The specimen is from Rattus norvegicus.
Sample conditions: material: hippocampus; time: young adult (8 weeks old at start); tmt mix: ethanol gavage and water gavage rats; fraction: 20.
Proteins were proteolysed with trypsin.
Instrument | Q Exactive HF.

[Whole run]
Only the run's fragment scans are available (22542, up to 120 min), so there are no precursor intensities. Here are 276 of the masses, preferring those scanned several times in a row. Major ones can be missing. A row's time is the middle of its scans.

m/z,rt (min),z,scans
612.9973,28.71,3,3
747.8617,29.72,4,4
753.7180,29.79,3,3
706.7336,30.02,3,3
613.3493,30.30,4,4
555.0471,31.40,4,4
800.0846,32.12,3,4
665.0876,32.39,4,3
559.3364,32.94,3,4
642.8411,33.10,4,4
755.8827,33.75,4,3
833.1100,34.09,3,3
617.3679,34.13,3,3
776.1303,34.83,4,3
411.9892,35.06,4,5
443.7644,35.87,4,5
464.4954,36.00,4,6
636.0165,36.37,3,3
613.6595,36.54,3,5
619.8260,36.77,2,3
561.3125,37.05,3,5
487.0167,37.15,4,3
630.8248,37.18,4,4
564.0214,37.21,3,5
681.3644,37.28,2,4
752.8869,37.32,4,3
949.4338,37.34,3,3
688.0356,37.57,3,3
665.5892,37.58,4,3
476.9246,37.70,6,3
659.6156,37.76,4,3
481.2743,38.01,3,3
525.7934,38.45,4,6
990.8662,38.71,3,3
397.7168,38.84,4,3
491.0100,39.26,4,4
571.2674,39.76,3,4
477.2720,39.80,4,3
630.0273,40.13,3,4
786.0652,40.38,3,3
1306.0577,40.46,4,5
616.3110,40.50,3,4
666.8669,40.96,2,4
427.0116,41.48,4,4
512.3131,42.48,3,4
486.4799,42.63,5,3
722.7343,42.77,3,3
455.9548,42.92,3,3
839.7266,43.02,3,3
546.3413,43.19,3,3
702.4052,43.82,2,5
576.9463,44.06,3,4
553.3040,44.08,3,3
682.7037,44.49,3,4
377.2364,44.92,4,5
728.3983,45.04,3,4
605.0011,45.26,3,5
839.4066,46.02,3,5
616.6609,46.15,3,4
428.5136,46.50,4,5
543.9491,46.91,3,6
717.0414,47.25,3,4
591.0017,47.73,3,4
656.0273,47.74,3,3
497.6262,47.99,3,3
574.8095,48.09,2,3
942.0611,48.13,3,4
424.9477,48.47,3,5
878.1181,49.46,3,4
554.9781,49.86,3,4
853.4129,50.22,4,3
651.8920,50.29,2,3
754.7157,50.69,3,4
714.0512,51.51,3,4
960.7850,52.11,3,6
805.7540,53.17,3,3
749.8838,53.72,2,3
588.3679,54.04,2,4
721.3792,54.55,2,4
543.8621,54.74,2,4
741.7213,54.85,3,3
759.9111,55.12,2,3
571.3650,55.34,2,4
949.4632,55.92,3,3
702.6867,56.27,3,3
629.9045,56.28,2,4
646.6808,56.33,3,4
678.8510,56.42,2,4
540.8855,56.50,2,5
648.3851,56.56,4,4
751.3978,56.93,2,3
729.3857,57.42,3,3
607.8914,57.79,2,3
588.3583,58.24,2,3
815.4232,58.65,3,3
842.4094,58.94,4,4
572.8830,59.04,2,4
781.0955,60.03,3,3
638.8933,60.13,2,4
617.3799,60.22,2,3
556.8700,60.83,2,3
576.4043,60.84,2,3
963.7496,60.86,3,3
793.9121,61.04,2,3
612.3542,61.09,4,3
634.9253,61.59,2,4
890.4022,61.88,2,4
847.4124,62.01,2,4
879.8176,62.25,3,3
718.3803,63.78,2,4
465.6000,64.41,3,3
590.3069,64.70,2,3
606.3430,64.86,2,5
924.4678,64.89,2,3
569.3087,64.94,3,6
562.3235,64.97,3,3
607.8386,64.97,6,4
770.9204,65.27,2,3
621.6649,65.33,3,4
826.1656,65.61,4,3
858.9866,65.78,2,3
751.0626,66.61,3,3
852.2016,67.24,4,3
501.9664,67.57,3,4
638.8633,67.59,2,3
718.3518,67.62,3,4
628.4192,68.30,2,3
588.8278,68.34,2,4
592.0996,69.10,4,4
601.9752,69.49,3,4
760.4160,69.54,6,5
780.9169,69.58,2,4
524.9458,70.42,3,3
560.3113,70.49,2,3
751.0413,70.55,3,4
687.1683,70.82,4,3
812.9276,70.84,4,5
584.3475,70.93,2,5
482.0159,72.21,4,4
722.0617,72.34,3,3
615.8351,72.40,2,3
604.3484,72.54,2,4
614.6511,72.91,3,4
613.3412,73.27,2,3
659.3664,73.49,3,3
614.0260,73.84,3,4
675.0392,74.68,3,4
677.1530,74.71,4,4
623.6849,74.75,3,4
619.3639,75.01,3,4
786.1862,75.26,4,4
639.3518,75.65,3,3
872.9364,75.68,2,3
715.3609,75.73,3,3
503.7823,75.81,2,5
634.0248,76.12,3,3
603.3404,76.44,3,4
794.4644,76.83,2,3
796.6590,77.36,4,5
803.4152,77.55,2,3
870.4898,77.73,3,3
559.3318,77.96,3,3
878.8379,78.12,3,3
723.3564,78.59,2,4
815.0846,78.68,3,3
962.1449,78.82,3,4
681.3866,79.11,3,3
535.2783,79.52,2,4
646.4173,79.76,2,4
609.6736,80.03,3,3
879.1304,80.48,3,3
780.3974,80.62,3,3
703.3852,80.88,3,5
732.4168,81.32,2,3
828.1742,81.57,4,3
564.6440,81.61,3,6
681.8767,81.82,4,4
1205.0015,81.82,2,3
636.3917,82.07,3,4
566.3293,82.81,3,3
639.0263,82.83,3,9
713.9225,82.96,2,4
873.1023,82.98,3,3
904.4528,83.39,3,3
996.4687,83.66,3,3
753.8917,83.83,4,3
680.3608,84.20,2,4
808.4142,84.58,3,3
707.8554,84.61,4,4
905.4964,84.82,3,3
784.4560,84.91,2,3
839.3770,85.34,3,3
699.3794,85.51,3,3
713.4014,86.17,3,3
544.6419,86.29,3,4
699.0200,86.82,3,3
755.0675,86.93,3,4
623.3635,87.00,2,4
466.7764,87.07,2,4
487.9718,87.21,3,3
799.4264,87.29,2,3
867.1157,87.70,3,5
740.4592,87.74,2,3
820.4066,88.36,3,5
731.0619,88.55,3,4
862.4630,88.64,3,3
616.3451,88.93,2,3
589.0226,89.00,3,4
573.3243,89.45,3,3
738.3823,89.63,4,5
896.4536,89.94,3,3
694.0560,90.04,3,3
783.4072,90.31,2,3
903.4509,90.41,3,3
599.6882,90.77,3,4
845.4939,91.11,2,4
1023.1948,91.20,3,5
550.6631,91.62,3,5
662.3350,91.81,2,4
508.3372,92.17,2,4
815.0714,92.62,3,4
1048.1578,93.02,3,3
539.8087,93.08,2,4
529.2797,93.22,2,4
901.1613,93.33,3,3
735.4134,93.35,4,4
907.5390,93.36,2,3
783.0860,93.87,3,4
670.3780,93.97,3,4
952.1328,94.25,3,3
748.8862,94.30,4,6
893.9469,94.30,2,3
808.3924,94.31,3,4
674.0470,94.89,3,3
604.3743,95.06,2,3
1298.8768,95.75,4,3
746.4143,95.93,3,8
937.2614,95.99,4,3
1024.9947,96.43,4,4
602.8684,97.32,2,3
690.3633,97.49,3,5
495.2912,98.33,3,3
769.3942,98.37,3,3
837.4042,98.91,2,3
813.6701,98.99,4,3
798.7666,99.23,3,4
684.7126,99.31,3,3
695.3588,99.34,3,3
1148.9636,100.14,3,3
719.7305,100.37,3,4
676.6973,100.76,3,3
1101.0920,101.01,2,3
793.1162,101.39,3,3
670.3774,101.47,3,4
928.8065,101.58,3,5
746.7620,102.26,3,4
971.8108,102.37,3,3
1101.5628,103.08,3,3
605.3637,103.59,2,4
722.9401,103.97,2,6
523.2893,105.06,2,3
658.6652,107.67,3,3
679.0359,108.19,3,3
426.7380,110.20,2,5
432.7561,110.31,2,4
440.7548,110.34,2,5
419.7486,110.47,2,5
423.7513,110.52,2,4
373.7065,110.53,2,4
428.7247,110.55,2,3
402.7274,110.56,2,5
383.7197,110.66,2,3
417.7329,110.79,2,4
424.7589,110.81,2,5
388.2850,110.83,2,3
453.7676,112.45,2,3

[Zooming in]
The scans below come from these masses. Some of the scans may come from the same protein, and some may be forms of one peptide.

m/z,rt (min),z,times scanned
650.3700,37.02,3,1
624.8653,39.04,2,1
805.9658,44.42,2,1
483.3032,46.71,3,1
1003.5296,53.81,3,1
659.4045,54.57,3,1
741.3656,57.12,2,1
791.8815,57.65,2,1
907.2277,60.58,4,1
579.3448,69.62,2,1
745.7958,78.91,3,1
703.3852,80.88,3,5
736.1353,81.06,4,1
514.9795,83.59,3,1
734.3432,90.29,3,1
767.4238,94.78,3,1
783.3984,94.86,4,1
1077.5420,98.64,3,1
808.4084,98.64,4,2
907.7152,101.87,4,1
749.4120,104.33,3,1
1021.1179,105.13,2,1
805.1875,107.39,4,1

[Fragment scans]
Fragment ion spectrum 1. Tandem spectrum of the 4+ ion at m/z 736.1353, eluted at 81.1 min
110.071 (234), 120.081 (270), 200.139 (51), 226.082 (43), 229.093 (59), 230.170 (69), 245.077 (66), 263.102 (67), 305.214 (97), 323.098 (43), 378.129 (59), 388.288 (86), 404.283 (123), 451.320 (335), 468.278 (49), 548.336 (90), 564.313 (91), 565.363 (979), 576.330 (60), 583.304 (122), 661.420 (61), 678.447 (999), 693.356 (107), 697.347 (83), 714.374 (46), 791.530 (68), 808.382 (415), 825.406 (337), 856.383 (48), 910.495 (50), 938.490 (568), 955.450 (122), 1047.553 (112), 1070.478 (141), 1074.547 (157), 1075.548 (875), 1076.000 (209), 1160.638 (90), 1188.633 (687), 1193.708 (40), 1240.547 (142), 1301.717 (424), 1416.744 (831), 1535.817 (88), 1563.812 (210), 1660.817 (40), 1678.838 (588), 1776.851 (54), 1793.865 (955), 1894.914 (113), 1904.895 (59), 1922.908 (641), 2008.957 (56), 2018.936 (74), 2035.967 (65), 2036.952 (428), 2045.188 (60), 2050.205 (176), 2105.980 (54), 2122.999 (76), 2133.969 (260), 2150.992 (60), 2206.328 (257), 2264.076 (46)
Annotation: y1+ +K[+304.2071] = 451.320; y2+ +N = 565.363; y3+ +I = 678.447; y4+ +I = 791.530; b1+ +[+304.2071]-Y = 468.278; b2+ +D = 583.304; b3+ +N = 697.347; b4+ +Q = 825.406; b5+ +I = 938.490; b6+ +H = 1075.548; b7+ +I = 1188.633; b8+ +I = 1301.717; b9+ +D = 1416.744; b10+ +F = 1563.812; b11+ +D = 1678.838; b12+ +D = 1793.865; b13+ +E = 1922.908; b14+ +N = 2036.952; b15+ +N = 2150.992; b15++ = 1076.000; b16+ +I = 2264.076; y2-NH3+ = 548.336; y3-NH3+ = 661.420; b4-NH3+ = 808.382; b11-H2O+ = 1660.817; b12-NH3+ = 1776.851; b13-H2O+ = 1904.895; b14-H2O+ = 2018.936; b15-NH3+ = 2133.969; a5+ = 910.495; a6+ = 1047.553; a7+ = 1160.638; a10+ = 1535.817; a13+ = 1894.914; a14+ = 2008.957; a15+ = 2122.999; int. NN = 229.093; int. DE = 245.077; int. DF = 263.102; int. DFD = 378.129; immonium H = 110.071; immonium F = 120.081; cleaved tag = 305.214
Peptide matches:
1. [+304.2071]-YDNQIHIIDFDDENNIINK[+304.2071], probability 99%

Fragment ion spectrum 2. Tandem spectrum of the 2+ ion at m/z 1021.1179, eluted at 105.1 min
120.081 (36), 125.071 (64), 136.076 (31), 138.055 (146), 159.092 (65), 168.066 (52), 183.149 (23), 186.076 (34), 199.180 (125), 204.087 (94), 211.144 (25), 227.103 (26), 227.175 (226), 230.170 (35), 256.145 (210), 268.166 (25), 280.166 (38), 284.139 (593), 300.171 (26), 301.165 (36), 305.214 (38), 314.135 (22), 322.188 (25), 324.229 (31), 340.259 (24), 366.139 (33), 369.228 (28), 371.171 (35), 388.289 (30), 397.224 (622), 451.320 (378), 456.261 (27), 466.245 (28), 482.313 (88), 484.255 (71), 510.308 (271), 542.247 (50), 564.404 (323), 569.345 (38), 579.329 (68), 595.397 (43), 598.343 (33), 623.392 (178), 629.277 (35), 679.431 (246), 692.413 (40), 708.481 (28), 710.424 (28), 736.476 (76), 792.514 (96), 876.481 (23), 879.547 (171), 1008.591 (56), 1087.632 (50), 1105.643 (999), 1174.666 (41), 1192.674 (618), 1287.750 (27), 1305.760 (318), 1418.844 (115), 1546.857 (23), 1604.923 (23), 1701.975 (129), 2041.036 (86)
Annotation: y1+ +K[+304.2071] = 451.320; y2+ +I = 564.404; y3+ +D = 679.431; y4+ +L = 792.514; y5+ +S = 879.547; y6+ +E = 1008.591; y7+ +P = 1105.643; y8+ +S = 1192.674; y9+ +L = 1305.760; y10+ +L = 1418.844; y11+ +W = 1604.923; y12+ +P = 1701.975; b2+ +IL = 227.175; b3+ +I = 340.259; b5+ +PW = 623.392; b6+ +L = 736.476; y7-H2O+ = 1087.632; y8-H2O+ = 1174.666; y9-H2O+ = 1287.750; a2+ = 199.180; a5+ = 595.397; a6+ = 708.481; int. IP-CO = 183.149; int. IP = 211.144; int. PE = 227.103; int. PW-CO = 256.145; int. PW = 284.139; int. WL = 300.171; int. SPE = 314.135; int. LIP = 324.229; int. IPW = 397.224; int. LIPW = 510.308; int. PESLD = 542.247; immonium W = 159.092; cleaved tag = 305.214
Peptide matches:
1. ILIPWLLSPESLDIK[+304.2071], probability 99%

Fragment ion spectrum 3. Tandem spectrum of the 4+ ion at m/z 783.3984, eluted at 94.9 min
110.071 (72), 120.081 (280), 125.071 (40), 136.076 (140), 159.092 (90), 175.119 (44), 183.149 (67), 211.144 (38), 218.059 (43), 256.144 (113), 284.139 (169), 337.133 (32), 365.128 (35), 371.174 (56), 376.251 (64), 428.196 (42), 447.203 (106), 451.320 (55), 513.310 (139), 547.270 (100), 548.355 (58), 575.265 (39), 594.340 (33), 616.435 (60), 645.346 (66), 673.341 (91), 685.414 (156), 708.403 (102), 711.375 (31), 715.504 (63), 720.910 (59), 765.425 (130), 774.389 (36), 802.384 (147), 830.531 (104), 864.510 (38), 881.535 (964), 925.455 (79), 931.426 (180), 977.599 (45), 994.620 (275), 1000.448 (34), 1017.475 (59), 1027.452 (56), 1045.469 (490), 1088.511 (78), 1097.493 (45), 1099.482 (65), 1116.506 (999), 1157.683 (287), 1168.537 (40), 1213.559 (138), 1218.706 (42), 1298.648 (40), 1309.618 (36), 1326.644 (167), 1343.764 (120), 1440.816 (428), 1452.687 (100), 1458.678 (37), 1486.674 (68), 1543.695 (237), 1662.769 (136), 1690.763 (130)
Annotation: y1+ +R = 175.119; y4+ +FLI = 548.355; y5+ +H = 685.414; y7+ +PV = 881.535; y8+ +L = 994.620; y9+ +Y = 1157.683; y10+ +W = 1343.764; y11+ +P = 1440.816; y11++ = 720.910; b1+ +[+304.2071]-A = 376.251; b2+ +H = 513.310; b3+ +C[+57.0215] = 673.341; b4+ +E = 802.384; b5+ +E = 931.426; b6+ +N = 1045.469; b7+ +A = 1116.506; b8+ +P = 1213.559; b9+ +L = 1326.644; b10+ +C[+57.0215] = 1486.674; b11+ +G = 1543.695; b12+ +F = 1690.763; y7-NH3+ = 864.510; y8-NH3+ = 977.599; b6-H2O+ = 1027.452; b7-NH3+ = 1099.482; a3+ = 645.346; a4+ = 774.389; a6+ = 1017.475; a7+ = 1088.511; a9+ = 1298.648; a10+ = 1458.678; a12+ = 1662.769; int. PL-CO = 183.149; int. PL = 211.144; int. C[+57.0215]G = 218.059; int. PW-CO = 256.144; int. PW = 284.139; int. C[+57.0215]GF = 365.128; int. PLC[+57.0215] = 371.174; int. PLC[+57.0215]G = 428.196; int. PWY = 447.203; int. PLC[+57.0215]GF = 575.265; int. PVHFL = 594.340; immonium H = 110.071; immonium F = 120.081; immonium Y = 136.076; immonium W = 159.092
Peptide matches:
1. [+304.2071]-AHC[+57.0215]EENAPLC[+57.0215]GFPWYLPVHFLIR, probability 99%
Probably mixed in: [+304.2071]-LVVVDFSATWC[+57.0215]GPC[+57.0215]K[+304.2071]/3 at m/z 783.09, with y1+ = 451.320; b3+ = 616.435; y3+ = 708.403; b4+ = 715.504; y4+ = 765.425; b5+ = 830.531; y5+ = 925.455

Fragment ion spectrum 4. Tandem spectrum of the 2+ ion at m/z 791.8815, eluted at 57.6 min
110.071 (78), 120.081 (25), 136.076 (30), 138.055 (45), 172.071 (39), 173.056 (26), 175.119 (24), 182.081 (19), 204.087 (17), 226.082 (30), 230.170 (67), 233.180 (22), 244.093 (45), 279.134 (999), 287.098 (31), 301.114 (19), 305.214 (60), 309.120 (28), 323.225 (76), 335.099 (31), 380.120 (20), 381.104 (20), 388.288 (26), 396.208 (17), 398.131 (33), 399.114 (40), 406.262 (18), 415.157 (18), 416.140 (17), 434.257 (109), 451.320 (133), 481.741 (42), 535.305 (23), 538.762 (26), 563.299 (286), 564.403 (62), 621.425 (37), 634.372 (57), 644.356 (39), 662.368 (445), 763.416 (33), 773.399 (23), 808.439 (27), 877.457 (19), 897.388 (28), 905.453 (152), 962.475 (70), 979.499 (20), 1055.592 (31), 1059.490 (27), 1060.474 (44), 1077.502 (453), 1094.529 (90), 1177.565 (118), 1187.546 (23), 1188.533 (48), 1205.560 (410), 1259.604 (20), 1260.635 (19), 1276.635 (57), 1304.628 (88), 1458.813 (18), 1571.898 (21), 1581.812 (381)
Annotation: y1+ +Y = 182.081; y2+ +P = 279.134; b1+ +[+304.2071]-E = 434.257; b2+ +E = 563.299; b3+ +V = 662.368; b5+ +EN = 905.453; b6+ +G = 962.475; b7+ +D = 1077.502; b8+ +Q = 1205.560; b9+ +V = 1304.628; b3-H2O+ = 644.356; b4-H2O+ = 773.399; b7-H2O+ = 1059.490; b7-NH3+ = 1060.474; b8-H2O+ = 1187.546; b8-NH3+ = 1188.533; a1+ = 406.262; a2+ = 535.305; a3+ = 634.372; a5+ = 877.457; a8+ = 1177.565; a9+ = 1276.635; int. NG = 172.071; int. GD = 173.056; int. EN-H2O = 226.082; int. EN = 244.093; int. NGD = 287.098; int. ENG = 301.114; int. NGDQ = 415.157; int. ENGD = 416.140; immonium Y = 136.076; cleaved tag = 305.214
Peptide matches:
1. [+304.2071]-EEVENGDQVPY, probability 99%

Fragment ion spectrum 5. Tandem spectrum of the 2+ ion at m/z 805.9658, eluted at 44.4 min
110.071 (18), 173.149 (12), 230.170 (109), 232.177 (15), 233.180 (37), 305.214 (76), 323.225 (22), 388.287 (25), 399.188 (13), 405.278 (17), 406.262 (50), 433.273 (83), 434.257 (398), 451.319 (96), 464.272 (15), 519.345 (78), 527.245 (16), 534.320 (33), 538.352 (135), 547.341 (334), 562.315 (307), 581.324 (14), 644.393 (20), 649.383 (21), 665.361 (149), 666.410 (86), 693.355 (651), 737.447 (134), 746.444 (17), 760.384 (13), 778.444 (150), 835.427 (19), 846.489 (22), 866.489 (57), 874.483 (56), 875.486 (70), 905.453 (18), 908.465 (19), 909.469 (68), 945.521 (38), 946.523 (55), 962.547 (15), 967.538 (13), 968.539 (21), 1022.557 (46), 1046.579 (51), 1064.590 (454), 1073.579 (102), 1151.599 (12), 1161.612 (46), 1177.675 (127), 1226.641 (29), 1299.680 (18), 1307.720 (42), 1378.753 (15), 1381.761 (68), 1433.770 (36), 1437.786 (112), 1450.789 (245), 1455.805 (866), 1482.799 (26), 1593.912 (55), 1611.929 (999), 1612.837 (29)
Annotation: y1+ +K[+304.2071] = 451.319; y2+ +S = 538.352; y3+ +Q = 666.410; y4+ +A = 737.447; y5+ +E = 866.489; y6+ +T = 967.538; y7+ +P = 1064.590; y8+ +L = 1177.675; b1+ +[+304.2071]-E = 434.257; b2+ +L = 547.341; b3+ +P = 644.393; b5+ +TE = 874.483; b6+ +A = 945.521; b7+ +Q = 1073.579; y3-NH3+ = 649.383; y7-H2O+ = 1046.579; a1+ = 406.262; a2+ = 519.345; a5+ = 846.489; int. PTEA = 399.188; int. PTEAQ = 527.245; cleaved tag = 305.214
Peptide matches:
1. [+304.2071]-ELPTEAQSK[+304.2071], probability 99%

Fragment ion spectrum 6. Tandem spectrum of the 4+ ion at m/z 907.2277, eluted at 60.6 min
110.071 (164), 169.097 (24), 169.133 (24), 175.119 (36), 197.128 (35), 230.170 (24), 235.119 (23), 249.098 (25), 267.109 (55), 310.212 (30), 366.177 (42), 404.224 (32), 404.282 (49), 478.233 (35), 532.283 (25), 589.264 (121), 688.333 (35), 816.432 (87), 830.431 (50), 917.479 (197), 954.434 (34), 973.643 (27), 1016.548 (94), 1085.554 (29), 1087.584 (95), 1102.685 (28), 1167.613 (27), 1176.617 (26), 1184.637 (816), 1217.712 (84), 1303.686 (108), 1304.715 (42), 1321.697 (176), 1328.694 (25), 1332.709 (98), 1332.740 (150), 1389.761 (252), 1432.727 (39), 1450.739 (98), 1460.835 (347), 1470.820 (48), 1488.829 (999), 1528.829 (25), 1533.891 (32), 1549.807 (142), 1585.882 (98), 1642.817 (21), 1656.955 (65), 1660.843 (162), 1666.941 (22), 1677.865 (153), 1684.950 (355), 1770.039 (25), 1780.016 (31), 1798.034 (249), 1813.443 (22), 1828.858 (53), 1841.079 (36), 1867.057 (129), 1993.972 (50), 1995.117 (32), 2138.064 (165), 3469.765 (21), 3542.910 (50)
Annotation: y1+ +R = 175.119; y3+ +TQ = 404.224; y4+ +Q = 532.283; y7+ +GNL = 816.432; y8+ +T = 917.479; y9+ +V = 1016.548; y10+ +A = 1087.584; y11+ +P = 1184.637; y12+ +H = 1321.697; y13+ +E = 1450.739; y14+ +V = 1549.807; y15+ +Q = 1677.865; y16+ +C[+47.9847] = 1828.858; y19+ +PVI = 2138.064; b1+ +[+304.2071]-V = 404.282; b3+ +HK[+304.2071] = 973.643; b4+ +E = 1102.685; b5+ +D = 1217.712; b6+ +D = 1332.740; b7+ +G = 1389.761; b8+ +V = 1488.829; b9+ +P = 1585.882; b10+ +V = 1684.950; b11+ +I = 1798.034; y11-NH3+ = 1167.613; y12-H2O+ = 1303.686; y13-H2O+ = 1432.727; y15-NH3+ = 1660.843; y15-H2O++ = 830.431; b8-H2O+ = 1470.820; b10-H2O+ = 1666.941; b11-H2O+ = 1780.016; a8+ = 1460.835; a10+ = 1656.955; a11+ = 1770.039; p++ = 1813.443; int. PA = 169.097; int. VP-CO = 169.133; int. VP = 197.128; int. HP = 235.119; int. EH-H2O = 249.098; int. EH = 267.109; int. PVI = 310.212; int. VEH = 366.177; int. PVIC[+47.9847]Q = 589.264; int. PVIC[+47.9847]QV = 688.333; immonium H = 110.071
Peptide matches:
1. [+304.2071]-VHK[+304.2071]EDDGVPVIC[+47.9847]QVEHPAVTGNLQTQR, probability 90%

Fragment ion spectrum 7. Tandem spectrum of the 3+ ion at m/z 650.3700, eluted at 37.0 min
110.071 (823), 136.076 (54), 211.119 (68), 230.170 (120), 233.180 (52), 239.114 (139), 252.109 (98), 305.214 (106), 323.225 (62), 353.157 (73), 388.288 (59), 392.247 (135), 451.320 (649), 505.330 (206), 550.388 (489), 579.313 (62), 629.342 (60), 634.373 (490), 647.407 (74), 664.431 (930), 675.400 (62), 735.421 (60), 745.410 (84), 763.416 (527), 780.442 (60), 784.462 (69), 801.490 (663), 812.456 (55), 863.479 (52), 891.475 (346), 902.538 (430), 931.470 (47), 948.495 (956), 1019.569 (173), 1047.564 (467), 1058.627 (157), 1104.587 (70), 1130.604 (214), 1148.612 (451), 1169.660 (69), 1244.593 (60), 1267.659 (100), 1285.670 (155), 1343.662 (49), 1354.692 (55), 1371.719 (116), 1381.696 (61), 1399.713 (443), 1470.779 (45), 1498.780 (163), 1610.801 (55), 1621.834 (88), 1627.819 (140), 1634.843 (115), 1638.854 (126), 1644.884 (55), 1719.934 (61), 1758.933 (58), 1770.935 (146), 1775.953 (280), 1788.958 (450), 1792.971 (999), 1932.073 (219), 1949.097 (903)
Annotation: y1+ +K[+304.2071] = 451.320; y2+ +V = 550.388; y3+ +N = 664.431; y4+ +H = 801.490; y5+ +T = 902.538; y7+ +GV = 1058.627; b1+ +[+304.2071]-S = 392.247; b2+ +L = 505.330; b3+ +E = 634.373; b4+ +E = 763.416; b5+ +Q = 891.475; b6+ +G = 948.495; b7+ +V = 1047.564; b8+ +T = 1148.612; b9+ +H = 1285.670; b10+ +N = 1399.713; b11+ +V = 1498.780; y3-NH3+ = 647.407; y4-NH3+ = 784.462; y8-NH3+ = 1169.660; b4-H2O+ = 745.410; b6-NH3+ = 931.470; b8-H2O+ = 1130.604; b9-H2O+ = 1267.659; b10-H2O+ = 1381.696; a4+ = 735.421; a5+ = 863.479; a7+ = 1019.569; a10+ = 1371.719; a11+ = 1470.779; p+ = 1949.097; int. TH-CO = 211.119; int. TH = 239.114; int. HN = 252.109; int. THN = 353.157; immonium H = 110.071; cleaved tag = 305.214
Peptide matches:
1. [+304.2071]-SLEEQGVTHNVK[+304.2071], probability 99%

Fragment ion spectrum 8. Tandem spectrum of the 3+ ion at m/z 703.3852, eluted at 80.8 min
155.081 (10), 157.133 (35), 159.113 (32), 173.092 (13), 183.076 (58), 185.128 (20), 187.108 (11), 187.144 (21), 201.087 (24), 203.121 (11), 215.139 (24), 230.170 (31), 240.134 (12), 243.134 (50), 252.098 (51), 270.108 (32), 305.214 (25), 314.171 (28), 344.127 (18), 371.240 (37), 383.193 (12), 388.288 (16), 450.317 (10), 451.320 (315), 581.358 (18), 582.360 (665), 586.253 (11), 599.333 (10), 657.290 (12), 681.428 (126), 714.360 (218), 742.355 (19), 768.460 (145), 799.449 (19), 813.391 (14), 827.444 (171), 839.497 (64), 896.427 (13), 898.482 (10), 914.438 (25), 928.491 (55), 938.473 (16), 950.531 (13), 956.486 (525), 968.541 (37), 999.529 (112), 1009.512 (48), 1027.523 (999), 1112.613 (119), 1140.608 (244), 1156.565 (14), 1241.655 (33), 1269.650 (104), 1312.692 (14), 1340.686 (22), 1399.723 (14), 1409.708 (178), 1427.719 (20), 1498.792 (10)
Annotation: y1+ +K[+304.2071] = 451.320; y2+ +M = 582.360; y3+ +V = 681.428; y4+ +S = 768.460; y5+ +A = 839.497; y6+ +E = 968.541; b2+ +TI = 215.139; b3+ +R = 371.240; b5+ +PM = 599.333; b6+ +D = 714.360; b7+ +I = 827.444; b8+ +E = 956.486; b9+ +A = 1027.523; b10+ +I = 1140.608; b11+ +E = 1269.650; b12+ +A = 1340.686; b13+ +S = 1427.719; y6-H2O+ = 950.531; b8-H2O+ = 938.473; b9-H2O+ = 1009.512; b13-H2O+ = 1409.708; a2+ = 187.144; a7+ = 799.449; a8+ = 928.491; a9+ = 999.529; a10+ = 1112.613; a11+ = 1241.655; a12+ = 1312.692; a13+ = 1399.723; int. AI-CO = 157.133; int. SV-CO = 159.113; int. EA-CO = 173.092; int. EA-H2O = 183.076; int. AI = 185.128; int. SV = 187.108; int. EA = 201.087; int. IE = 243.134; int. IEA = 314.171; int. PMD = 344.127; int. PMDIE = 586.253; int. PMDIEA = 657.290; cleaved tag = 305.214
Peptide matches:
1. TIRPMDIEAIEASVMK[+304.2071], probability 99%

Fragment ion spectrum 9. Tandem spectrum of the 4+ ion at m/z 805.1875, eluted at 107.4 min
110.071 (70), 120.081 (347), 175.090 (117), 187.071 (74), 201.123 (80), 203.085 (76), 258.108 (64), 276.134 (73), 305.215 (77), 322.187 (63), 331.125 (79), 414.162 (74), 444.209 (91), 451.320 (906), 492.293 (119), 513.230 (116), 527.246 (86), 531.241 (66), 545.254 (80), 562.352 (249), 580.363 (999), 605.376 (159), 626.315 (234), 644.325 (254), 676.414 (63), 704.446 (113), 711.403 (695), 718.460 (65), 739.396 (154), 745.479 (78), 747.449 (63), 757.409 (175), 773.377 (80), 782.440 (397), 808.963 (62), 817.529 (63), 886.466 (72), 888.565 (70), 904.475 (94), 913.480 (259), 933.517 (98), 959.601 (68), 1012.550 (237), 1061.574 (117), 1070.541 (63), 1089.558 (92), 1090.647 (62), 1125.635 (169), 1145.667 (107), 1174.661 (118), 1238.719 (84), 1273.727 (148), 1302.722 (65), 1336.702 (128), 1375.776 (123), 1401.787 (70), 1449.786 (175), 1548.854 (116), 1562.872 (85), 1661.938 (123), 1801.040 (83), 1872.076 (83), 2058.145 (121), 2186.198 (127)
Annotation: y1+ +K[+304.2071] = 451.320; y2+ +E = 580.363; y3+ +M = 711.403; y4+ +A = 782.440; y5+ +M = 913.480; y6+ +V = 1012.550; y7+ +I = 1125.635; y8+ +L = 1238.719; y9+ +H = 1375.776; y12++ +GIA = 808.963; y14+ +AL = 1801.040; y15+ +A = 1872.076; y17+ +GE = 2058.145; y19+ +GA = 2186.198; b2+ +LS = 201.123; b4+ +DQ = 444.209; b5+ +T = 545.254; b6+ +V = 644.325; b7+ +L = 757.409; b8+ +F = 904.475; b10+ +QG = 1089.558; y2-H2O+ = 562.352; b5-H2O+ = 527.246; b6-H2O+ = 626.315; b7-H2O+ = 739.396; b8-H2O+ = 886.466; int. MA-CO = 175.090; int. GE = 187.071; int. MA = 203.085; int. AGE = 258.108; int. FQ = 276.134; int. IAH = 322.187; int. SDQ = 331.125; immonium H = 110.071; immonium F = 120.081; cleaved tag = 305.215
Peptide matches:
1. LSDQTVLFQGAGEAALGIAHLIVMAMEK[+304.2071], probability 99%

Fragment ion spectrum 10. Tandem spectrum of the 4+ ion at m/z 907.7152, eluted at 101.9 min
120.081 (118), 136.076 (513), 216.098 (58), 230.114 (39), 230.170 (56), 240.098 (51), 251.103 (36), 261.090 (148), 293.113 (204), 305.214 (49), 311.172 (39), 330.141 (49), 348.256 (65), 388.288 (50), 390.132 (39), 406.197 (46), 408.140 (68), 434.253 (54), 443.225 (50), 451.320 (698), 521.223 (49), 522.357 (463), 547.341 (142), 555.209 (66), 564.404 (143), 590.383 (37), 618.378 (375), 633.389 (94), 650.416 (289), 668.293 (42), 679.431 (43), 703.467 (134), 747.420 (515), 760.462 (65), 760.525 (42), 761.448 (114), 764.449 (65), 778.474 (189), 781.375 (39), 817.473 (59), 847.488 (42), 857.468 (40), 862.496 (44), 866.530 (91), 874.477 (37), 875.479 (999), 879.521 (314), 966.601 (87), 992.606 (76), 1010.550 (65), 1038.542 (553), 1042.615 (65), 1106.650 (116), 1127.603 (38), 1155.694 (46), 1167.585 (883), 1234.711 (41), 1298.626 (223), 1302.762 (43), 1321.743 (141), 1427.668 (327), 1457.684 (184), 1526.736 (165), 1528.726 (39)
Annotation: y1+ +K[+304.2071] = 451.320; y2+ +A = 522.357; y3+ +Q = 650.416; y4+ +Q = 778.474; y5+ +T = 879.521; y6+ +L = 992.606; y7+ +N = 1106.650; y8+ +Q = 1234.711; y9+ +S = 1321.743; b1+ +[+304.2071]-E = 434.253; b2+ +L = 547.341; b3+ +A = 618.378; b4+ +E = 747.420; b5+ +Q = 875.479; b6+ +Y = 1038.542; b7+ +E = 1167.585; b8+ +M = 1298.626; b9+ +E = 1427.668; b10+ +V = 1526.736; y3-NH3+ = 633.389; y4-H2O+ = 760.462; y4-NH3+ = 761.448; y5-NH3+ = 862.496; b5-H2O+ = 857.468; a3+ = 590.383; a5+ = 847.488; a6+ = 1010.550; int. SQ = 216.098; int. TQ = 230.114; int. EM = 261.090; int. YE = 293.113; int. SQN = 330.141; int. EME = 390.132; int. YEL = 406.197; int. DYE = 408.140; int. LSQN = 443.225; int. DYEL = 521.223; int. FDYE = 555.209; immonium F = 120.081; immonium Y = 136.076; cleaved tag = 305.214
Peptide matches:
1. [+304.2071]-ELAEQYEMEVFDYELLSQNLTQQAK[+304.2071], probability 99%

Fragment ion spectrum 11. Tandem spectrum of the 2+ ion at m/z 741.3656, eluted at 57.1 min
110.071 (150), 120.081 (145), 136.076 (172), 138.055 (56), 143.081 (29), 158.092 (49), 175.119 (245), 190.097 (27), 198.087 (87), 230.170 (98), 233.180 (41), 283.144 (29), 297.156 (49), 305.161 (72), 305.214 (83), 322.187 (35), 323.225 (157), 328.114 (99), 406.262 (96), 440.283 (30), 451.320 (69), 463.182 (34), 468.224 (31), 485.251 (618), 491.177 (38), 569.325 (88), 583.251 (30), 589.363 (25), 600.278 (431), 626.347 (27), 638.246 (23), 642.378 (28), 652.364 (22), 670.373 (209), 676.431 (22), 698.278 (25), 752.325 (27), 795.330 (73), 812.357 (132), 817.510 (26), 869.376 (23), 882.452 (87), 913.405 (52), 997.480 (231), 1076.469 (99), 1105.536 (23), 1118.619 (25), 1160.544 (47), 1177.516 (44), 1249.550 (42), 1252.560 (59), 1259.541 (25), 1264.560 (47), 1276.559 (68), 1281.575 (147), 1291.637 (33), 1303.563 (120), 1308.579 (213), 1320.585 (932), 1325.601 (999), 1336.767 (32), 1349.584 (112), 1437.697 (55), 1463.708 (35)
Annotation: y1+ +R = 175.119; y2+ +F = 322.187; y3+ +Y = 485.251; y4+ +D = 600.278; y6+ +PD = 812.357; y7+ +T = 913.405; y8+ +Y = 1076.469; b1+ +[+304.2071]-T = 406.262; b2+ +Y = 569.325; b3+ +T = 670.373; b5+ +PD = 882.452; b6+ +D = 997.480; b7+ +Y = 1160.544; y1-NH3+ = 158.092; y2-NH3+ = 305.161; y3-NH3+ = 468.224; y4-NH3+ = 583.251; y5-NH3+ = 698.278; y6-NH3+ = 795.330; b3-H2O+ = 652.364; a3+ = 642.378; int. PDD = 328.114; int. PDDY = 491.177; int. PDDYF = 638.246; immonium F = 120.081; immonium Y = 136.076; cleaved tag = 305.214
Peptide matches:
1. [+304.2071]-TYTPDDYFR, probability 99%

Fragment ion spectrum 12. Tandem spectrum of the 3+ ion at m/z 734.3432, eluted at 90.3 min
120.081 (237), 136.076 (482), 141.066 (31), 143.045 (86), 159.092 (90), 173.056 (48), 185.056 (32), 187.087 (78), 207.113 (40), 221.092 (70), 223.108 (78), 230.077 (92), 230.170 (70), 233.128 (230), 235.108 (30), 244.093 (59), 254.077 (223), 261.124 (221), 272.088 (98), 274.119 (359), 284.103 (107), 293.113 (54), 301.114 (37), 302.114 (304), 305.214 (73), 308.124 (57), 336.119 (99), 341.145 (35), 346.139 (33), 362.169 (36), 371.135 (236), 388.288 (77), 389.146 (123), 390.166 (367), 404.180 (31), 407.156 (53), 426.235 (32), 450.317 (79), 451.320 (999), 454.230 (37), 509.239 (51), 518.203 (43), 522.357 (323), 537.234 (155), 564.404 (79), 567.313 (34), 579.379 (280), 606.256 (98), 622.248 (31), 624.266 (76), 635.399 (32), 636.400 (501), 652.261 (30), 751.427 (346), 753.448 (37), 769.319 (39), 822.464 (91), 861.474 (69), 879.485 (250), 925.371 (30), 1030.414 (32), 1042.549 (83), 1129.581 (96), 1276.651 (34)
Annotation: y1+ +K[+304.2071] = 451.320; y2+ +A = 522.357; y3+ +G = 579.379; y4+ +G = 636.400; y5+ +D = 751.427; y6+ +A = 822.464; y7+ +G = 879.485; y8+ +Y = 1042.549; y9+ +S = 1129.581; y10+ +F = 1276.651; b2+ +DW = 302.114; b3+ +S = 389.146; b7+ = 925.371; y7-H2O+ = 861.474; b2-H2O+ = 284.103; b3-H2O+ = 371.135; b4-H2O+ = 518.203; a2+ = 274.119; int. DG = 173.056; int. SF-CO = 207.113; int. YG = 221.092; int. DGG = 230.077; int. PY-CO = 233.128; int. SF = 235.108; int. GAD = 244.093; int. PY = 261.124; int. YE = 293.113; int. GADG = 301.114; int. SYG = 308.124; int. PYE = 390.166; int. YGAD = 407.156; int. FPYE = 537.234; int. PYEFS = 624.266; immonium F = 120.081; immonium Y = 136.076; immonium W = 159.092; cleaved tag = 305.214
Peptide matches:
1. DWSFPYEFSYGADGGAK[+304.2071], probability 99%

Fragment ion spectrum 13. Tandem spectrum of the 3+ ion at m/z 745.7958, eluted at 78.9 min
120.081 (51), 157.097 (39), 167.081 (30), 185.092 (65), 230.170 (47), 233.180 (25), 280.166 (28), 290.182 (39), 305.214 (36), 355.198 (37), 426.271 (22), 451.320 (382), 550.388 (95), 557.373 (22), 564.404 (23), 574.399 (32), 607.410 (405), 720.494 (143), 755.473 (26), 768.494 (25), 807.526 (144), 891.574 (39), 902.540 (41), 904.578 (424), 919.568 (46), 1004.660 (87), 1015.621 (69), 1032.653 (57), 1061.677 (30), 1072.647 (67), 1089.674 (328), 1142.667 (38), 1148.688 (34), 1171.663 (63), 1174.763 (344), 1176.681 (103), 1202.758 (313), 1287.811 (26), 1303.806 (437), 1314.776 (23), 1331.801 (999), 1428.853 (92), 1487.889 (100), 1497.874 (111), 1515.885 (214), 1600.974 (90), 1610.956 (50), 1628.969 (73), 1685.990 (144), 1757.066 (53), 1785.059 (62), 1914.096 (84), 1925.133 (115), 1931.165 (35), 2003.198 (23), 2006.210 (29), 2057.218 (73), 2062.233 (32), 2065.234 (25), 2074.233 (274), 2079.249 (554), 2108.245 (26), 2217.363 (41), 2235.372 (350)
Annotation: y1+ +K[+304.2071] = 451.320; y2+ +V = 550.388; y3+ +G = 607.410; y4+ +L = 720.494; y5+ +S = 807.526; y6+ +P = 904.578; b2+ +[+304.2071]-IR = 574.399; b5+ +PTF = 919.568; b6+ +I = 1032.653; b7+ +G = 1089.674; b8+ +I = 1202.758; b9+ +E = 1331.801; b10+ +P = 1428.853; b11+ +S = 1515.885; b12+ +L = 1628.969; b13+ +G = 1685.990; b14+ +V = 1785.059; b2-NH3+ = 557.373; b4-NH3+ = 755.473; b5-NH3+ = 902.540; b6-NH3+ = 1015.621; b7-NH3+ = 1072.647; b9-NH3+ = 1314.776; b11-H2O+ = 1497.874; b12-H2O+ = 1610.956; a5+ = 891.574; a6+ = 1004.660; a7+ = 1061.677; a8+ = 1174.763; a9+ = 1303.806; a11+ = 1487.889; a12+ = 1600.974; a14+ = 1757.066; p+ = 2235.372; int. GV = 157.097; int. PS-H2O = 167.081; int. PS = 185.092; int. PSLG = 355.198; immonium F = 120.081; cleaved tag = 305.214
Peptide matches:
1. [+304.2071]-IRPTFIGIEPSLGVK[+304.2071], probability 99%

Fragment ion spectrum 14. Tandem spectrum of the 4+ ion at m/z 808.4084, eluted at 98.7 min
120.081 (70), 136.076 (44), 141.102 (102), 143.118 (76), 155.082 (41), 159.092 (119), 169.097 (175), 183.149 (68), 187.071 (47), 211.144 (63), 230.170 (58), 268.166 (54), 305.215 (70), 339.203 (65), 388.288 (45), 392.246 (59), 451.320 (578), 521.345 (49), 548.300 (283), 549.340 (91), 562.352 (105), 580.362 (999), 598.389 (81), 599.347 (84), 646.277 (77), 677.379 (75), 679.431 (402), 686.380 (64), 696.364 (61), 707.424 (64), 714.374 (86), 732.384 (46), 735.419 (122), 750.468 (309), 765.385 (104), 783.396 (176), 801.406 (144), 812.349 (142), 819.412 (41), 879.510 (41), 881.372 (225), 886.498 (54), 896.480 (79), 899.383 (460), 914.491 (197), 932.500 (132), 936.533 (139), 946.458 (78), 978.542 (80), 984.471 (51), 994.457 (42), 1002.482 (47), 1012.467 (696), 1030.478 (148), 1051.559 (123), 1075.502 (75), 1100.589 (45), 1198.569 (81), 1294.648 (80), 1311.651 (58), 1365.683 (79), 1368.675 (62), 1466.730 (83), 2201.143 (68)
Annotation: y1+ +K[+304.2071] = 451.320; y2+ +E = 580.362; y3+ +V = 679.431; y4+ +A = 750.468; y5+ +E = 879.510; y6+ +G = 936.533; y7+ +D = 1051.559; y9+ +NE = 1294.648; y10+ +A = 1365.683; y11+ +T = 1466.730; y18+ = 2201.143; b1+ +[+304.2071]-S = 392.246; b3+ +SS[+79.9663] = 646.277; b7+ = 1030.478; b9+ +PA = 1198.569; b10+ +L = 1311.651; b11+ +G = 1368.675; y2-H2O+ = 562.352; b3-H3PO4+ = 548.300; b5-H3PO4+ = 732.384; b5-H2O+ = 812.349; b6-H3PO4+ = 819.412; b6-H2O+ = 899.383; b7-H3PO4+ = 932.500; b7-H2O+ = 1012.467; b9-H3PO4+ = 1100.589; a7+ = 1002.482; int. PA-CO = 141.102; int. GP = 155.082; int. PA = 169.097; int. LP-CO = 183.149; int. GE = 187.071; int. LP = 211.144; int. LGP = 268.166; int. PALG = 339.203; int. PALGPL = 549.340; immonium W = 159.092; cleaved tag = 305.215
Peptide matches:
1. [+304.2071]-SSS[+79.9663]PSSLPALGPLWTANEDGEAVEK[+304.2071], probability 70%
2. [+304.2071]-SS[+79.9663]SPSSLPALGPLWTANEDGEAVEK[+304.2071], probability 30%
These differ only in where the modification sits.

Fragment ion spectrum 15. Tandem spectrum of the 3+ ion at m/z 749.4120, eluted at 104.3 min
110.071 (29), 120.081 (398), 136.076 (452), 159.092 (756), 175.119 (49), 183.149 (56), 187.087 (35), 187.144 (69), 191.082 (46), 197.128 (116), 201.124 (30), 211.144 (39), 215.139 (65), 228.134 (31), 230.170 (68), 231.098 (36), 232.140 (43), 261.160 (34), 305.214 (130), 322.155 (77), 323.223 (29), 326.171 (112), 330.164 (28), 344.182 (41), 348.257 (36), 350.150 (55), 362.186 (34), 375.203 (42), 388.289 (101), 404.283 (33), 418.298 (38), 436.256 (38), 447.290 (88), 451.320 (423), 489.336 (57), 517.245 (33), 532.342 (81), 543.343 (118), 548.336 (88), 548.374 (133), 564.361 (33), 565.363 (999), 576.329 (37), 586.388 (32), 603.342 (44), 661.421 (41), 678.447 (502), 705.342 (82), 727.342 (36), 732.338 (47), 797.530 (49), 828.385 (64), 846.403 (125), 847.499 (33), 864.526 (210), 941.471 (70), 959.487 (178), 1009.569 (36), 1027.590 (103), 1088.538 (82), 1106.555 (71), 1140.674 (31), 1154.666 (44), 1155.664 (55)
Annotation: y1+ +K[+304.2071] = 451.320; y2+ +N = 565.363; y3+ +I = 678.447; y4+ +W = 864.526; y5+ +Y = 1027.590; y6+ +L = 1140.674; b2+ +IT = 215.139; b3+ +E = 344.182; b8+ = 846.403; b9+ +L = 959.487; b10+ +F = 1106.555; y2-NH3+ = 548.336; y3-NH3+ = 661.421; y4-NH3+ = 847.499; b2-H2O+ = 197.128; b3-H2O+ = 326.171; b8-H2O+ = 828.385; b9-H2O+ = 941.471; b10-H2O+ = 1088.538; a2+ = 187.144; int. NL = 228.134; int. TE = 231.098; int. LF = 261.160; int. YW-CO = 322.155; int. TEV = 330.164; int. YW = 350.150; int. NLF = 375.203; immonium F = 120.081; immonium Y = 136.076; immonium W = 159.092; cleaved tag = 305.214
Peptide matches:
1. ITEVGTMNLFLYWINK[+304.2071], probability 99%

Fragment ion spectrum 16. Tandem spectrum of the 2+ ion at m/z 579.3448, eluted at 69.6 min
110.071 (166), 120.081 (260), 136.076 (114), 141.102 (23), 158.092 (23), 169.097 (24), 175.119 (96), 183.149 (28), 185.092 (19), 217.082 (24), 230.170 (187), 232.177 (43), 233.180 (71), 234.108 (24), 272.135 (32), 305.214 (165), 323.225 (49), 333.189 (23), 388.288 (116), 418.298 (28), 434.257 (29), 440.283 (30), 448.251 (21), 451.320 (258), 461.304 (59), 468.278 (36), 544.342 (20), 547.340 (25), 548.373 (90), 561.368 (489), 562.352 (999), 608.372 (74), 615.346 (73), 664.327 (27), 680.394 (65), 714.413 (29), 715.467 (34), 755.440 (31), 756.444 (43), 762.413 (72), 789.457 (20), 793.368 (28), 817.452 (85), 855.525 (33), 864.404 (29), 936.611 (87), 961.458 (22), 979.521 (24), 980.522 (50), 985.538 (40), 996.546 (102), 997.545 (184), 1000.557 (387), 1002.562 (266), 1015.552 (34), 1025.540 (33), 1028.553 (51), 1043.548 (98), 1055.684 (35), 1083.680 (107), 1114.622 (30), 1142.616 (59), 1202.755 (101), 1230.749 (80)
Annotation: y1+ +R = 175.119; b4+ = 756.444; y1-NH3+ = 158.092; y2-NH3+ = 272.135; immonium H = 110.071; cleaved tag = 305.214
Peptide matches:
1. [+304.2071]-RAHSLNR, probability 30%

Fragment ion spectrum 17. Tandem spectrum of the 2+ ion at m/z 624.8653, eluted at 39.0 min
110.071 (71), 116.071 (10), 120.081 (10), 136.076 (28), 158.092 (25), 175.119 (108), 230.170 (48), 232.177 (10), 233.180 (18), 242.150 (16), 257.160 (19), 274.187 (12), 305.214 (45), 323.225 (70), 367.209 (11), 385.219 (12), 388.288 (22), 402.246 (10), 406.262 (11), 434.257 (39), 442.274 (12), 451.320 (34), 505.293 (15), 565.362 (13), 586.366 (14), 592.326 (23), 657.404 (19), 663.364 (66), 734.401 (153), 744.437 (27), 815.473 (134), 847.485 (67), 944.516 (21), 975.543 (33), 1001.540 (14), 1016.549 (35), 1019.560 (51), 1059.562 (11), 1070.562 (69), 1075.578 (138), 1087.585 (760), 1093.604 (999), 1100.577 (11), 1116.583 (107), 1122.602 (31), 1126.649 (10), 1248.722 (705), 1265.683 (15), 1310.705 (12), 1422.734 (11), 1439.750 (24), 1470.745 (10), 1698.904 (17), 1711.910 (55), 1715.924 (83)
Annotation: y1+ +R = 175.119; y2+ +V = 274.187; y3+ +Q = 402.246; y5+ +AL = 586.366; y6+ +A = 657.404; y7+ +S = 744.437; y8+ +A = 815.473; b1+ +[+304.2071]-E = 434.257; b2+ +A = 505.293; b3+ +S = 592.326; b4+ +A = 663.364; b5+ +A = 734.401; b6+ +L = 847.485; b7+ +Q = 975.543; y1-NH3+ = 158.092; y2-NH3+ = 257.160; y3-NH3+ = 385.219; a1+ = 406.262; p+ = 1248.722; cleaved tag = 305.214
Peptide matches:
1. [+304.2071]-EASAALQVR, probability 99%

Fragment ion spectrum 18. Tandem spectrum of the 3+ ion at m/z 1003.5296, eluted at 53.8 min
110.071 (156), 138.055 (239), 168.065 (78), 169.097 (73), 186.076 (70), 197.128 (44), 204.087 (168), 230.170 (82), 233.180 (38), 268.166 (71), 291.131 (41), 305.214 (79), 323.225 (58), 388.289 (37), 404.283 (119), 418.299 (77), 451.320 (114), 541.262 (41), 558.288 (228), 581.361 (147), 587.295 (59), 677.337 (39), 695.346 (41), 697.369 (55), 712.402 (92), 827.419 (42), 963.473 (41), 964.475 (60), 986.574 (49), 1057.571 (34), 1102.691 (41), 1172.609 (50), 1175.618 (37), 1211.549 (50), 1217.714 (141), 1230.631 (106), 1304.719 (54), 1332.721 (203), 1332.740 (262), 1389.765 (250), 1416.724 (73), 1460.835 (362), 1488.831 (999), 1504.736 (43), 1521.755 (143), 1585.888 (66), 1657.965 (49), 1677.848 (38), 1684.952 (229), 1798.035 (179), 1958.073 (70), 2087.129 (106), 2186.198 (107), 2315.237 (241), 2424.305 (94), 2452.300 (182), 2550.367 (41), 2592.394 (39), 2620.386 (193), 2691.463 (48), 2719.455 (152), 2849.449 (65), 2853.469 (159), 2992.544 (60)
Against scan 6, this peptide measures about 617.31 Da lighter. Shared peaks include that scan's b4+, b5+, b6+, b7+, b8+, b9+, b10+ and b11+. Shifted by that mass: that scan's y16+ to 1211.549 (y11+ here).
Annotation: y3+ +TGN = 291.131; y6+ +PAV = 558.288; y7+ +H = 695.346; y11+ = 1211.549; b1+ +[+304.2071]-V = 404.283; b4+ +HK[+304.2071]E = 1102.691; b5+ +D = 1217.714; b6+ +D = 1332.740; b7+ +G = 1389.765; b8+ +V = 1488.831; b9+ +P = 1585.888; b10+ +V = 1684.952; b11+ +I = 1798.035; b12+ +C[+57.0215] = 1958.073; y6-NH3+ = 541.262; y7-H2O+ = 677.337; a8+ = 1460.835; int. PAV = 268.166; int. PVIC[+57.0215]QV = 697.369; immonium H = 110.071; cleaved tag = 305.214
Peptide matches:
1. [+304.2071]-VHK[+304.2071]EDDGVPVIC[+57.0215]QVEHPAVTGN, probability 99%

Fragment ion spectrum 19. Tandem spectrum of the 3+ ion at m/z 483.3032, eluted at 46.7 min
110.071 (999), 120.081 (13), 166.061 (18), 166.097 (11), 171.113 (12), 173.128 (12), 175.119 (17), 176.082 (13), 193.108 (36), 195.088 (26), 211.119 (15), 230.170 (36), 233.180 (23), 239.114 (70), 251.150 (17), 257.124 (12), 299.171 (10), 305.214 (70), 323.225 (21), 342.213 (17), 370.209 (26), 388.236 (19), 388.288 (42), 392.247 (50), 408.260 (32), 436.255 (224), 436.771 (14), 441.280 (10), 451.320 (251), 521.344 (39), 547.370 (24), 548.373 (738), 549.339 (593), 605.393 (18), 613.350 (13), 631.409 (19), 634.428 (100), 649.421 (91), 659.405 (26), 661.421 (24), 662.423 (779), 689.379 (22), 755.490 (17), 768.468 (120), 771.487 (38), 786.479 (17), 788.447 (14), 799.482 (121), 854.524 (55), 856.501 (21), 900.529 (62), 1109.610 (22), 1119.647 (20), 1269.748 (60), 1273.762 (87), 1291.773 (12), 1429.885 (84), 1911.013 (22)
Annotation: y1+ +K[+304.2071] = 451.320; y2+ +P = 548.373; y3+ +T = 649.421; y4+ +H = 786.479; b1+ +[+304.2071]-M = 436.255; b2+ +L = 549.339; b3+ +I = 662.423; b4+ +H = 799.482; b5+ +T = 900.529; y3-H2O+ = 631.409; y4-H2O+ = 768.468; y5-H2O++ = 441.280; a1+ = 408.260; a2+ = 521.344; a3+ = 634.428; a4+ = 771.487; int. HT-CO = 211.119; int. HT = 239.114; int. IH = 251.150; immonium H = 110.071; cleaved tag = 305.214
Peptide matches:
1. [+304.2071]-MLIHTPK[+304.2071], probability 99%

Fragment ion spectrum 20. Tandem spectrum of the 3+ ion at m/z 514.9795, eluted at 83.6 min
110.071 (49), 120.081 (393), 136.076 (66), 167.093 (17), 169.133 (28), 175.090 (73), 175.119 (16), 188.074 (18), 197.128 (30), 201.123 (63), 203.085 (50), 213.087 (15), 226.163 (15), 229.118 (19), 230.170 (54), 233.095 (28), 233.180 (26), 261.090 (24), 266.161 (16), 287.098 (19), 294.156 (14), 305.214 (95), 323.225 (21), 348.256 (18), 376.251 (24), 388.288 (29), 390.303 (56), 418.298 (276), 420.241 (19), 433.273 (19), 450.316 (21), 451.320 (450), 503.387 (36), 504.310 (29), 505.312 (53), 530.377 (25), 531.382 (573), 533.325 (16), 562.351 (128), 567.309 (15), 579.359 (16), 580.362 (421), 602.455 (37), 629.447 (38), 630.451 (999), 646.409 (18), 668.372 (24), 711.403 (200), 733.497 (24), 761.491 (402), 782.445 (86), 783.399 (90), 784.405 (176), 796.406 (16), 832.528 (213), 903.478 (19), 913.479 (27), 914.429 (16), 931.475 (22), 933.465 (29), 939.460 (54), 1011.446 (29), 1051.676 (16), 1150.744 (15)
Compared with scan 9, the neutral mass is about 1674.80 Da lighter. The peaks in common include scan 9's y1+, y2+, y3+, y4+ and y5+.
Annotation: y1+ +K[+304.2071] = 451.320; y1++ = 226.163; y2+ +E = 580.362; y3+ +M = 711.403; y4+ +A = 782.445; y5+ +M = 913.479; b1+ +[+304.2071]-L = 418.298; b2+ +I = 531.382; b3+ +V = 630.451; b4+ +M = 761.491; b5+ +A = 832.528; y2-H2O+ = 562.351; a1+ = 390.303; a2+ = 503.387; a3+ = 602.455; a4+ = 733.497; int. MA-CO = 175.090; int. MA = 203.085; int. ME-CO = 233.095; int. ME = 261.090; cleaved tag = 305.214
Peptide matches:
1. [+304.2071]-LIVMAMEK[+304.2071], probability 99%

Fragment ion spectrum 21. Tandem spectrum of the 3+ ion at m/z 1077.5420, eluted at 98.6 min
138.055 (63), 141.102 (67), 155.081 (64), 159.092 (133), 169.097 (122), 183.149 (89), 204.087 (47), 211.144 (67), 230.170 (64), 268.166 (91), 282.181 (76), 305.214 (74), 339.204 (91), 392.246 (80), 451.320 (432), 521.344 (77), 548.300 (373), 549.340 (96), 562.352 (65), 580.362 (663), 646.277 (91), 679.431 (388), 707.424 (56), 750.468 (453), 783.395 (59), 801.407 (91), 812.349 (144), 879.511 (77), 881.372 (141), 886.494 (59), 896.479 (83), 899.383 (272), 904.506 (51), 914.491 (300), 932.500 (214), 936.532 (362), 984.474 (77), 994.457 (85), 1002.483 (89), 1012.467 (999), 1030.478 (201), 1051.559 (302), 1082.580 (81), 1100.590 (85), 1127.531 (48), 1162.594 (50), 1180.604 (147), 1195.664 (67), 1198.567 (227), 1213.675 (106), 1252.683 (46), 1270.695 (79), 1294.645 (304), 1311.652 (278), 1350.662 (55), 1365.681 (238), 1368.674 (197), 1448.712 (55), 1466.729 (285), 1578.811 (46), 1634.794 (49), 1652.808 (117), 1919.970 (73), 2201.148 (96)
Annotation: y1+ +K[+304.2071] = 451.320; y2+ +E = 580.362; y3+ +V = 679.431; y4+ +A = 750.468; y5+ +E = 879.511; y6+ +G = 936.532; y7+ +D = 1051.559; y8+ +E = 1180.604; y9+ +N = 1294.645; y10+ +A = 1365.681; y11+ +T = 1466.729; y12+ +W = 1652.808; y15+ +GPL = 1919.970; y18+ +PAL = 2201.148; b1+ +[+304.2071]-S = 392.246; b3+ +SS[+79.9663] = 646.277; b7+ = 1030.478; b8+ +P = 1127.531; b9+ +A = 1198.567; b10+ +L = 1311.652; b11+ +G = 1368.674; b13+ +PL = 1578.811; y2-H2O+ = 562.352; y8-H2O+ = 1162.594; y11-H2O+ = 1448.712; y12-H2O+ = 1634.794; b3-H3PO4+ = 548.300; b5-H2O+ = 812.349; b6-H2O+ = 899.383; b7-H3PO4+ = 932.500; b7-H2O+ = 1012.467; b9-H3PO4+ = 1100.590; b10-H3PO4+ = 1213.675; b11-H3PO4+ = 1270.695; b11-H2O+ = 1350.662; a7+ = 1002.483; int. PA-CO = 141.102; int. GP = 155.081; int. PA = 169.097; int. LP-CO = 183.149; int. LP = 211.144; int. LGP = 268.166; int. LPA = 282.181; int. PALG = 339.204; int. PALGPL = 549.340; immonium W = 159.092; cleaved tag = 305.214
Peptide matches:
1. [+304.2071]-SSS[+79.9663]PSSLPALGPLWTANEDGEAVEK[+304.2071], probability 70%
2. [+304.2071]-SS[+79.9663]SPSSLPALGPLWTANEDGEAVEK[+304.2071], probability 25%
These differ only in where the modification sits.

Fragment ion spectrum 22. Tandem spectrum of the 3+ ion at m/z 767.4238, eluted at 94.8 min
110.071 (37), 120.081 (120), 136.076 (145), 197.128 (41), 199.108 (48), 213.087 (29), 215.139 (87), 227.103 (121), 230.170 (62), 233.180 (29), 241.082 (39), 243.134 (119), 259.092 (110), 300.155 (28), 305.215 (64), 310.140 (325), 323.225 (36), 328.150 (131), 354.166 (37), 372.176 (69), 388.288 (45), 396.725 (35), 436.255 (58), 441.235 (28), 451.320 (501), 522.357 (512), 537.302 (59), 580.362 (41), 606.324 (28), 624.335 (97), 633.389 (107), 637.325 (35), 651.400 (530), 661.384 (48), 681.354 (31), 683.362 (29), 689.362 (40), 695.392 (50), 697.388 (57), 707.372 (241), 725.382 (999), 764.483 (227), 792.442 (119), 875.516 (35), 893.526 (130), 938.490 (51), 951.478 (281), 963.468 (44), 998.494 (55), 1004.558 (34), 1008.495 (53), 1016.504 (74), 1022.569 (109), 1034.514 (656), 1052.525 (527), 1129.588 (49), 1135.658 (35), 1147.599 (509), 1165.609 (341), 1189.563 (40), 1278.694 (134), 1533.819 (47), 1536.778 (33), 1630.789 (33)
Annotation: y1+ +K[+304.2071] = 451.320; y2+ +A = 522.357; y3+ +E = 651.400; y4+ +I = 764.483; y5+ +E = 893.526; y6+ +E = 1022.569; y7+ +L = 1135.658; b1+ +[+304.2071]-M = 436.255; b2+ +T = 537.302; b3+ +S = 624.335; b4+ +T = 725.382; b6+ +PE = 951.478; b7+ +T = 1052.525; b8+ +L = 1165.609; b9+ +L = 1278.694; b11+ +EE = 1536.778; y3-H2O+ = 633.389; y5-H2O+ = 875.516; y6-H2O+ = 1004.558; b3-H2O+ = 606.324; b4-H2O+ = 707.372; b7-H2O+ = 1034.514; b8-H2O+ = 1147.599; a4+ = 697.388; int. TL-H2O = 197.128; int. TP = 199.108; int. TL = 215.139; int. PE = 227.103; int. EE-H2O = 241.082; int. LE = 243.134; int. EE = 259.092; int. TPE-H2O = 310.140; int. TPE = 328.150; int. LEE-H2O = 354.166; int. LEE = 372.176; int. PETL = 441.235; int. PETLLE = 683.362; cleaved tag = 305.215
Peptide matches:
1. [+304.2071]-MTSTPETLLEEIEAK[+304.2071], probability 99%

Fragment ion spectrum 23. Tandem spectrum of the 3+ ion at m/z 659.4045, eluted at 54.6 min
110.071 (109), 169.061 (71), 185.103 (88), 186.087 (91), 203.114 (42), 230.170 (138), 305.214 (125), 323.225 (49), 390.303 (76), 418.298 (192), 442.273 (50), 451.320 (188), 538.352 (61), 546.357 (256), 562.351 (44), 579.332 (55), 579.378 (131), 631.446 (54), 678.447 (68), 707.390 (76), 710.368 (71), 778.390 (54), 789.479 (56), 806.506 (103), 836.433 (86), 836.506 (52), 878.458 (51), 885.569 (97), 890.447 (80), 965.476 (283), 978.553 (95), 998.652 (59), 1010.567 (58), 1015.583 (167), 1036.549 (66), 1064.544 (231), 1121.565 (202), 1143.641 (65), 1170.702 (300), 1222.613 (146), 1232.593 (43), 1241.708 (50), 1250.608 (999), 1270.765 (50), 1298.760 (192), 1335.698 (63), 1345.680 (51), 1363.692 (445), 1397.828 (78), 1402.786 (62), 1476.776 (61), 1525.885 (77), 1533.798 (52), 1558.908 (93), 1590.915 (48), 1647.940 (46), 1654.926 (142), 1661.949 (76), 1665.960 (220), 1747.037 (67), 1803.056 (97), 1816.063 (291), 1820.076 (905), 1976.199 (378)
Annotation: no ion series assigned
Peptide matches: unidentified

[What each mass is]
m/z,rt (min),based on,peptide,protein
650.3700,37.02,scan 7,[+304.2071]-SLEEQGVTHNVK[+304.2071],Nub1
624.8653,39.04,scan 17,[+304.2071]-EASAALQVR,Caskin1
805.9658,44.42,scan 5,[+304.2071]-ELPTEAQSK[+304.2071],Pdhb
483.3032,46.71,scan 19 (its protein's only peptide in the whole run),[+304.2071]-MLIHTPK[+304.2071],Mt-atp6 (rests on one peptide)
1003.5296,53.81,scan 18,[+304.2071]-VHK[+304.2071]EDDGVPVIC[+57.0215]QVEHPAVTGN,Cadm1
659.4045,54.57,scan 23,unknown,-
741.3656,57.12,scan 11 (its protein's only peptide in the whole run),[+304.2071]-TYTPDDYFR,Syt17 (rests on one peptide)
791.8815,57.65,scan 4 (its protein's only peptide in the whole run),[+304.2071]-EEVENGDQVPY,Dgkg (rests on one peptide)
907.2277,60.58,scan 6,[+304.2071]-VHK[+304.2071]EDDGVPVIC[+47.9847]QVEHPAVTGNLQTQR,Cadm1
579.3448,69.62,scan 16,[+304.2071]-RAHSLNR (only a guess),"Caskin1, if the peptide is right"
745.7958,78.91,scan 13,[+304.2071]-IRPTFIGIEPSLGVK[+304.2071],Bcat1
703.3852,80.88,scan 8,TIRPMDIEAIEASVMK[+304.2071],Pdhb
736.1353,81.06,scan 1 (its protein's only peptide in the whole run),[+304.2071]-YDNQIHIIDFDDENNIINK[+304.2071],Eipr1 (rests on one peptide)
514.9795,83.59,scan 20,[+304.2071]-LIVMAMEK[+304.2071],Me1
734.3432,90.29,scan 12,DWSFPYEFSYGADGGAK[+304.2071],Atl1
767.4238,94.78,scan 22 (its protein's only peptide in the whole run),[+304.2071]-MTSTPETLLEEIEAK[+304.2071],Upf3b (rests on one peptide)
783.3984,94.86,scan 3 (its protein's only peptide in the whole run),[+304.2071]-AHC[+57.0215]EENAPLC[+57.0215]GFPWYLPVHFLIR,Ermp1 (rests on one peptide)
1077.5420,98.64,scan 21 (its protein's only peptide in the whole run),[+304.2071]-SSS[+79.9663]PSSLPALGPLWTANEDGEAVEK[+304.2071] (site uncertain),Gigyf1 (rests on one peptide)
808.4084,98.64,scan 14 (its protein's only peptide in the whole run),[+304.2071]-SSS[+79.9663]PSSLPALGPLWTANEDGEAVEK[+304.2071] (site uncertain),Gigyf1 (rests on one peptide)
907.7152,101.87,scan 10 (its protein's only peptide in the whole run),[+304.2071]-ELAEQYEMEVFDYELLSQNLTQQAK[+304.2071],Dock2 (rests on one peptide)
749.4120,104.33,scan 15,ITEVGTMNLFLYWINK[+304.2071],Bcat1
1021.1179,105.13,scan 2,ILIPWLLSPESLDIK[+304.2071],Atl1
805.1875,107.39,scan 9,LSDQTVLFQGAGEAALGIAHLIVMAMEK[+304.2071],Me1

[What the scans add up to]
- Scans 2 and 12: 2 peptides of Atlastin-1 (Atl1, Q6PST4). These scans cover residues 218-234 and 299-313 of its 558 residues.
- Scans 5 and 8: 2 peptides of Pyruvate dehydrogenase E1 component subunit beta, mitochondrial (Pdhb, P49432). These scans cover residues 211-219 and 270-285 of its 359 residues.
- Scans 6 and 18: 2 peptides of Cell adhesion molecule 1 (Cadm1, Q6AYP5). These scans cover residues 212-238 of its 476 residues.
- Scans 9 and 20: 2 peptides of NADP-dependent malic enzyme (Me1, P13697). These scans cover residues 292-319 of its 572 residues.
- Scans 13 and 15: 2 peptides of Branched-chain-amino-acid aminotransferase, cytosolic (Bcat1, P54690). These scans cover residues 187-201 and 280-295 of its 411 residues.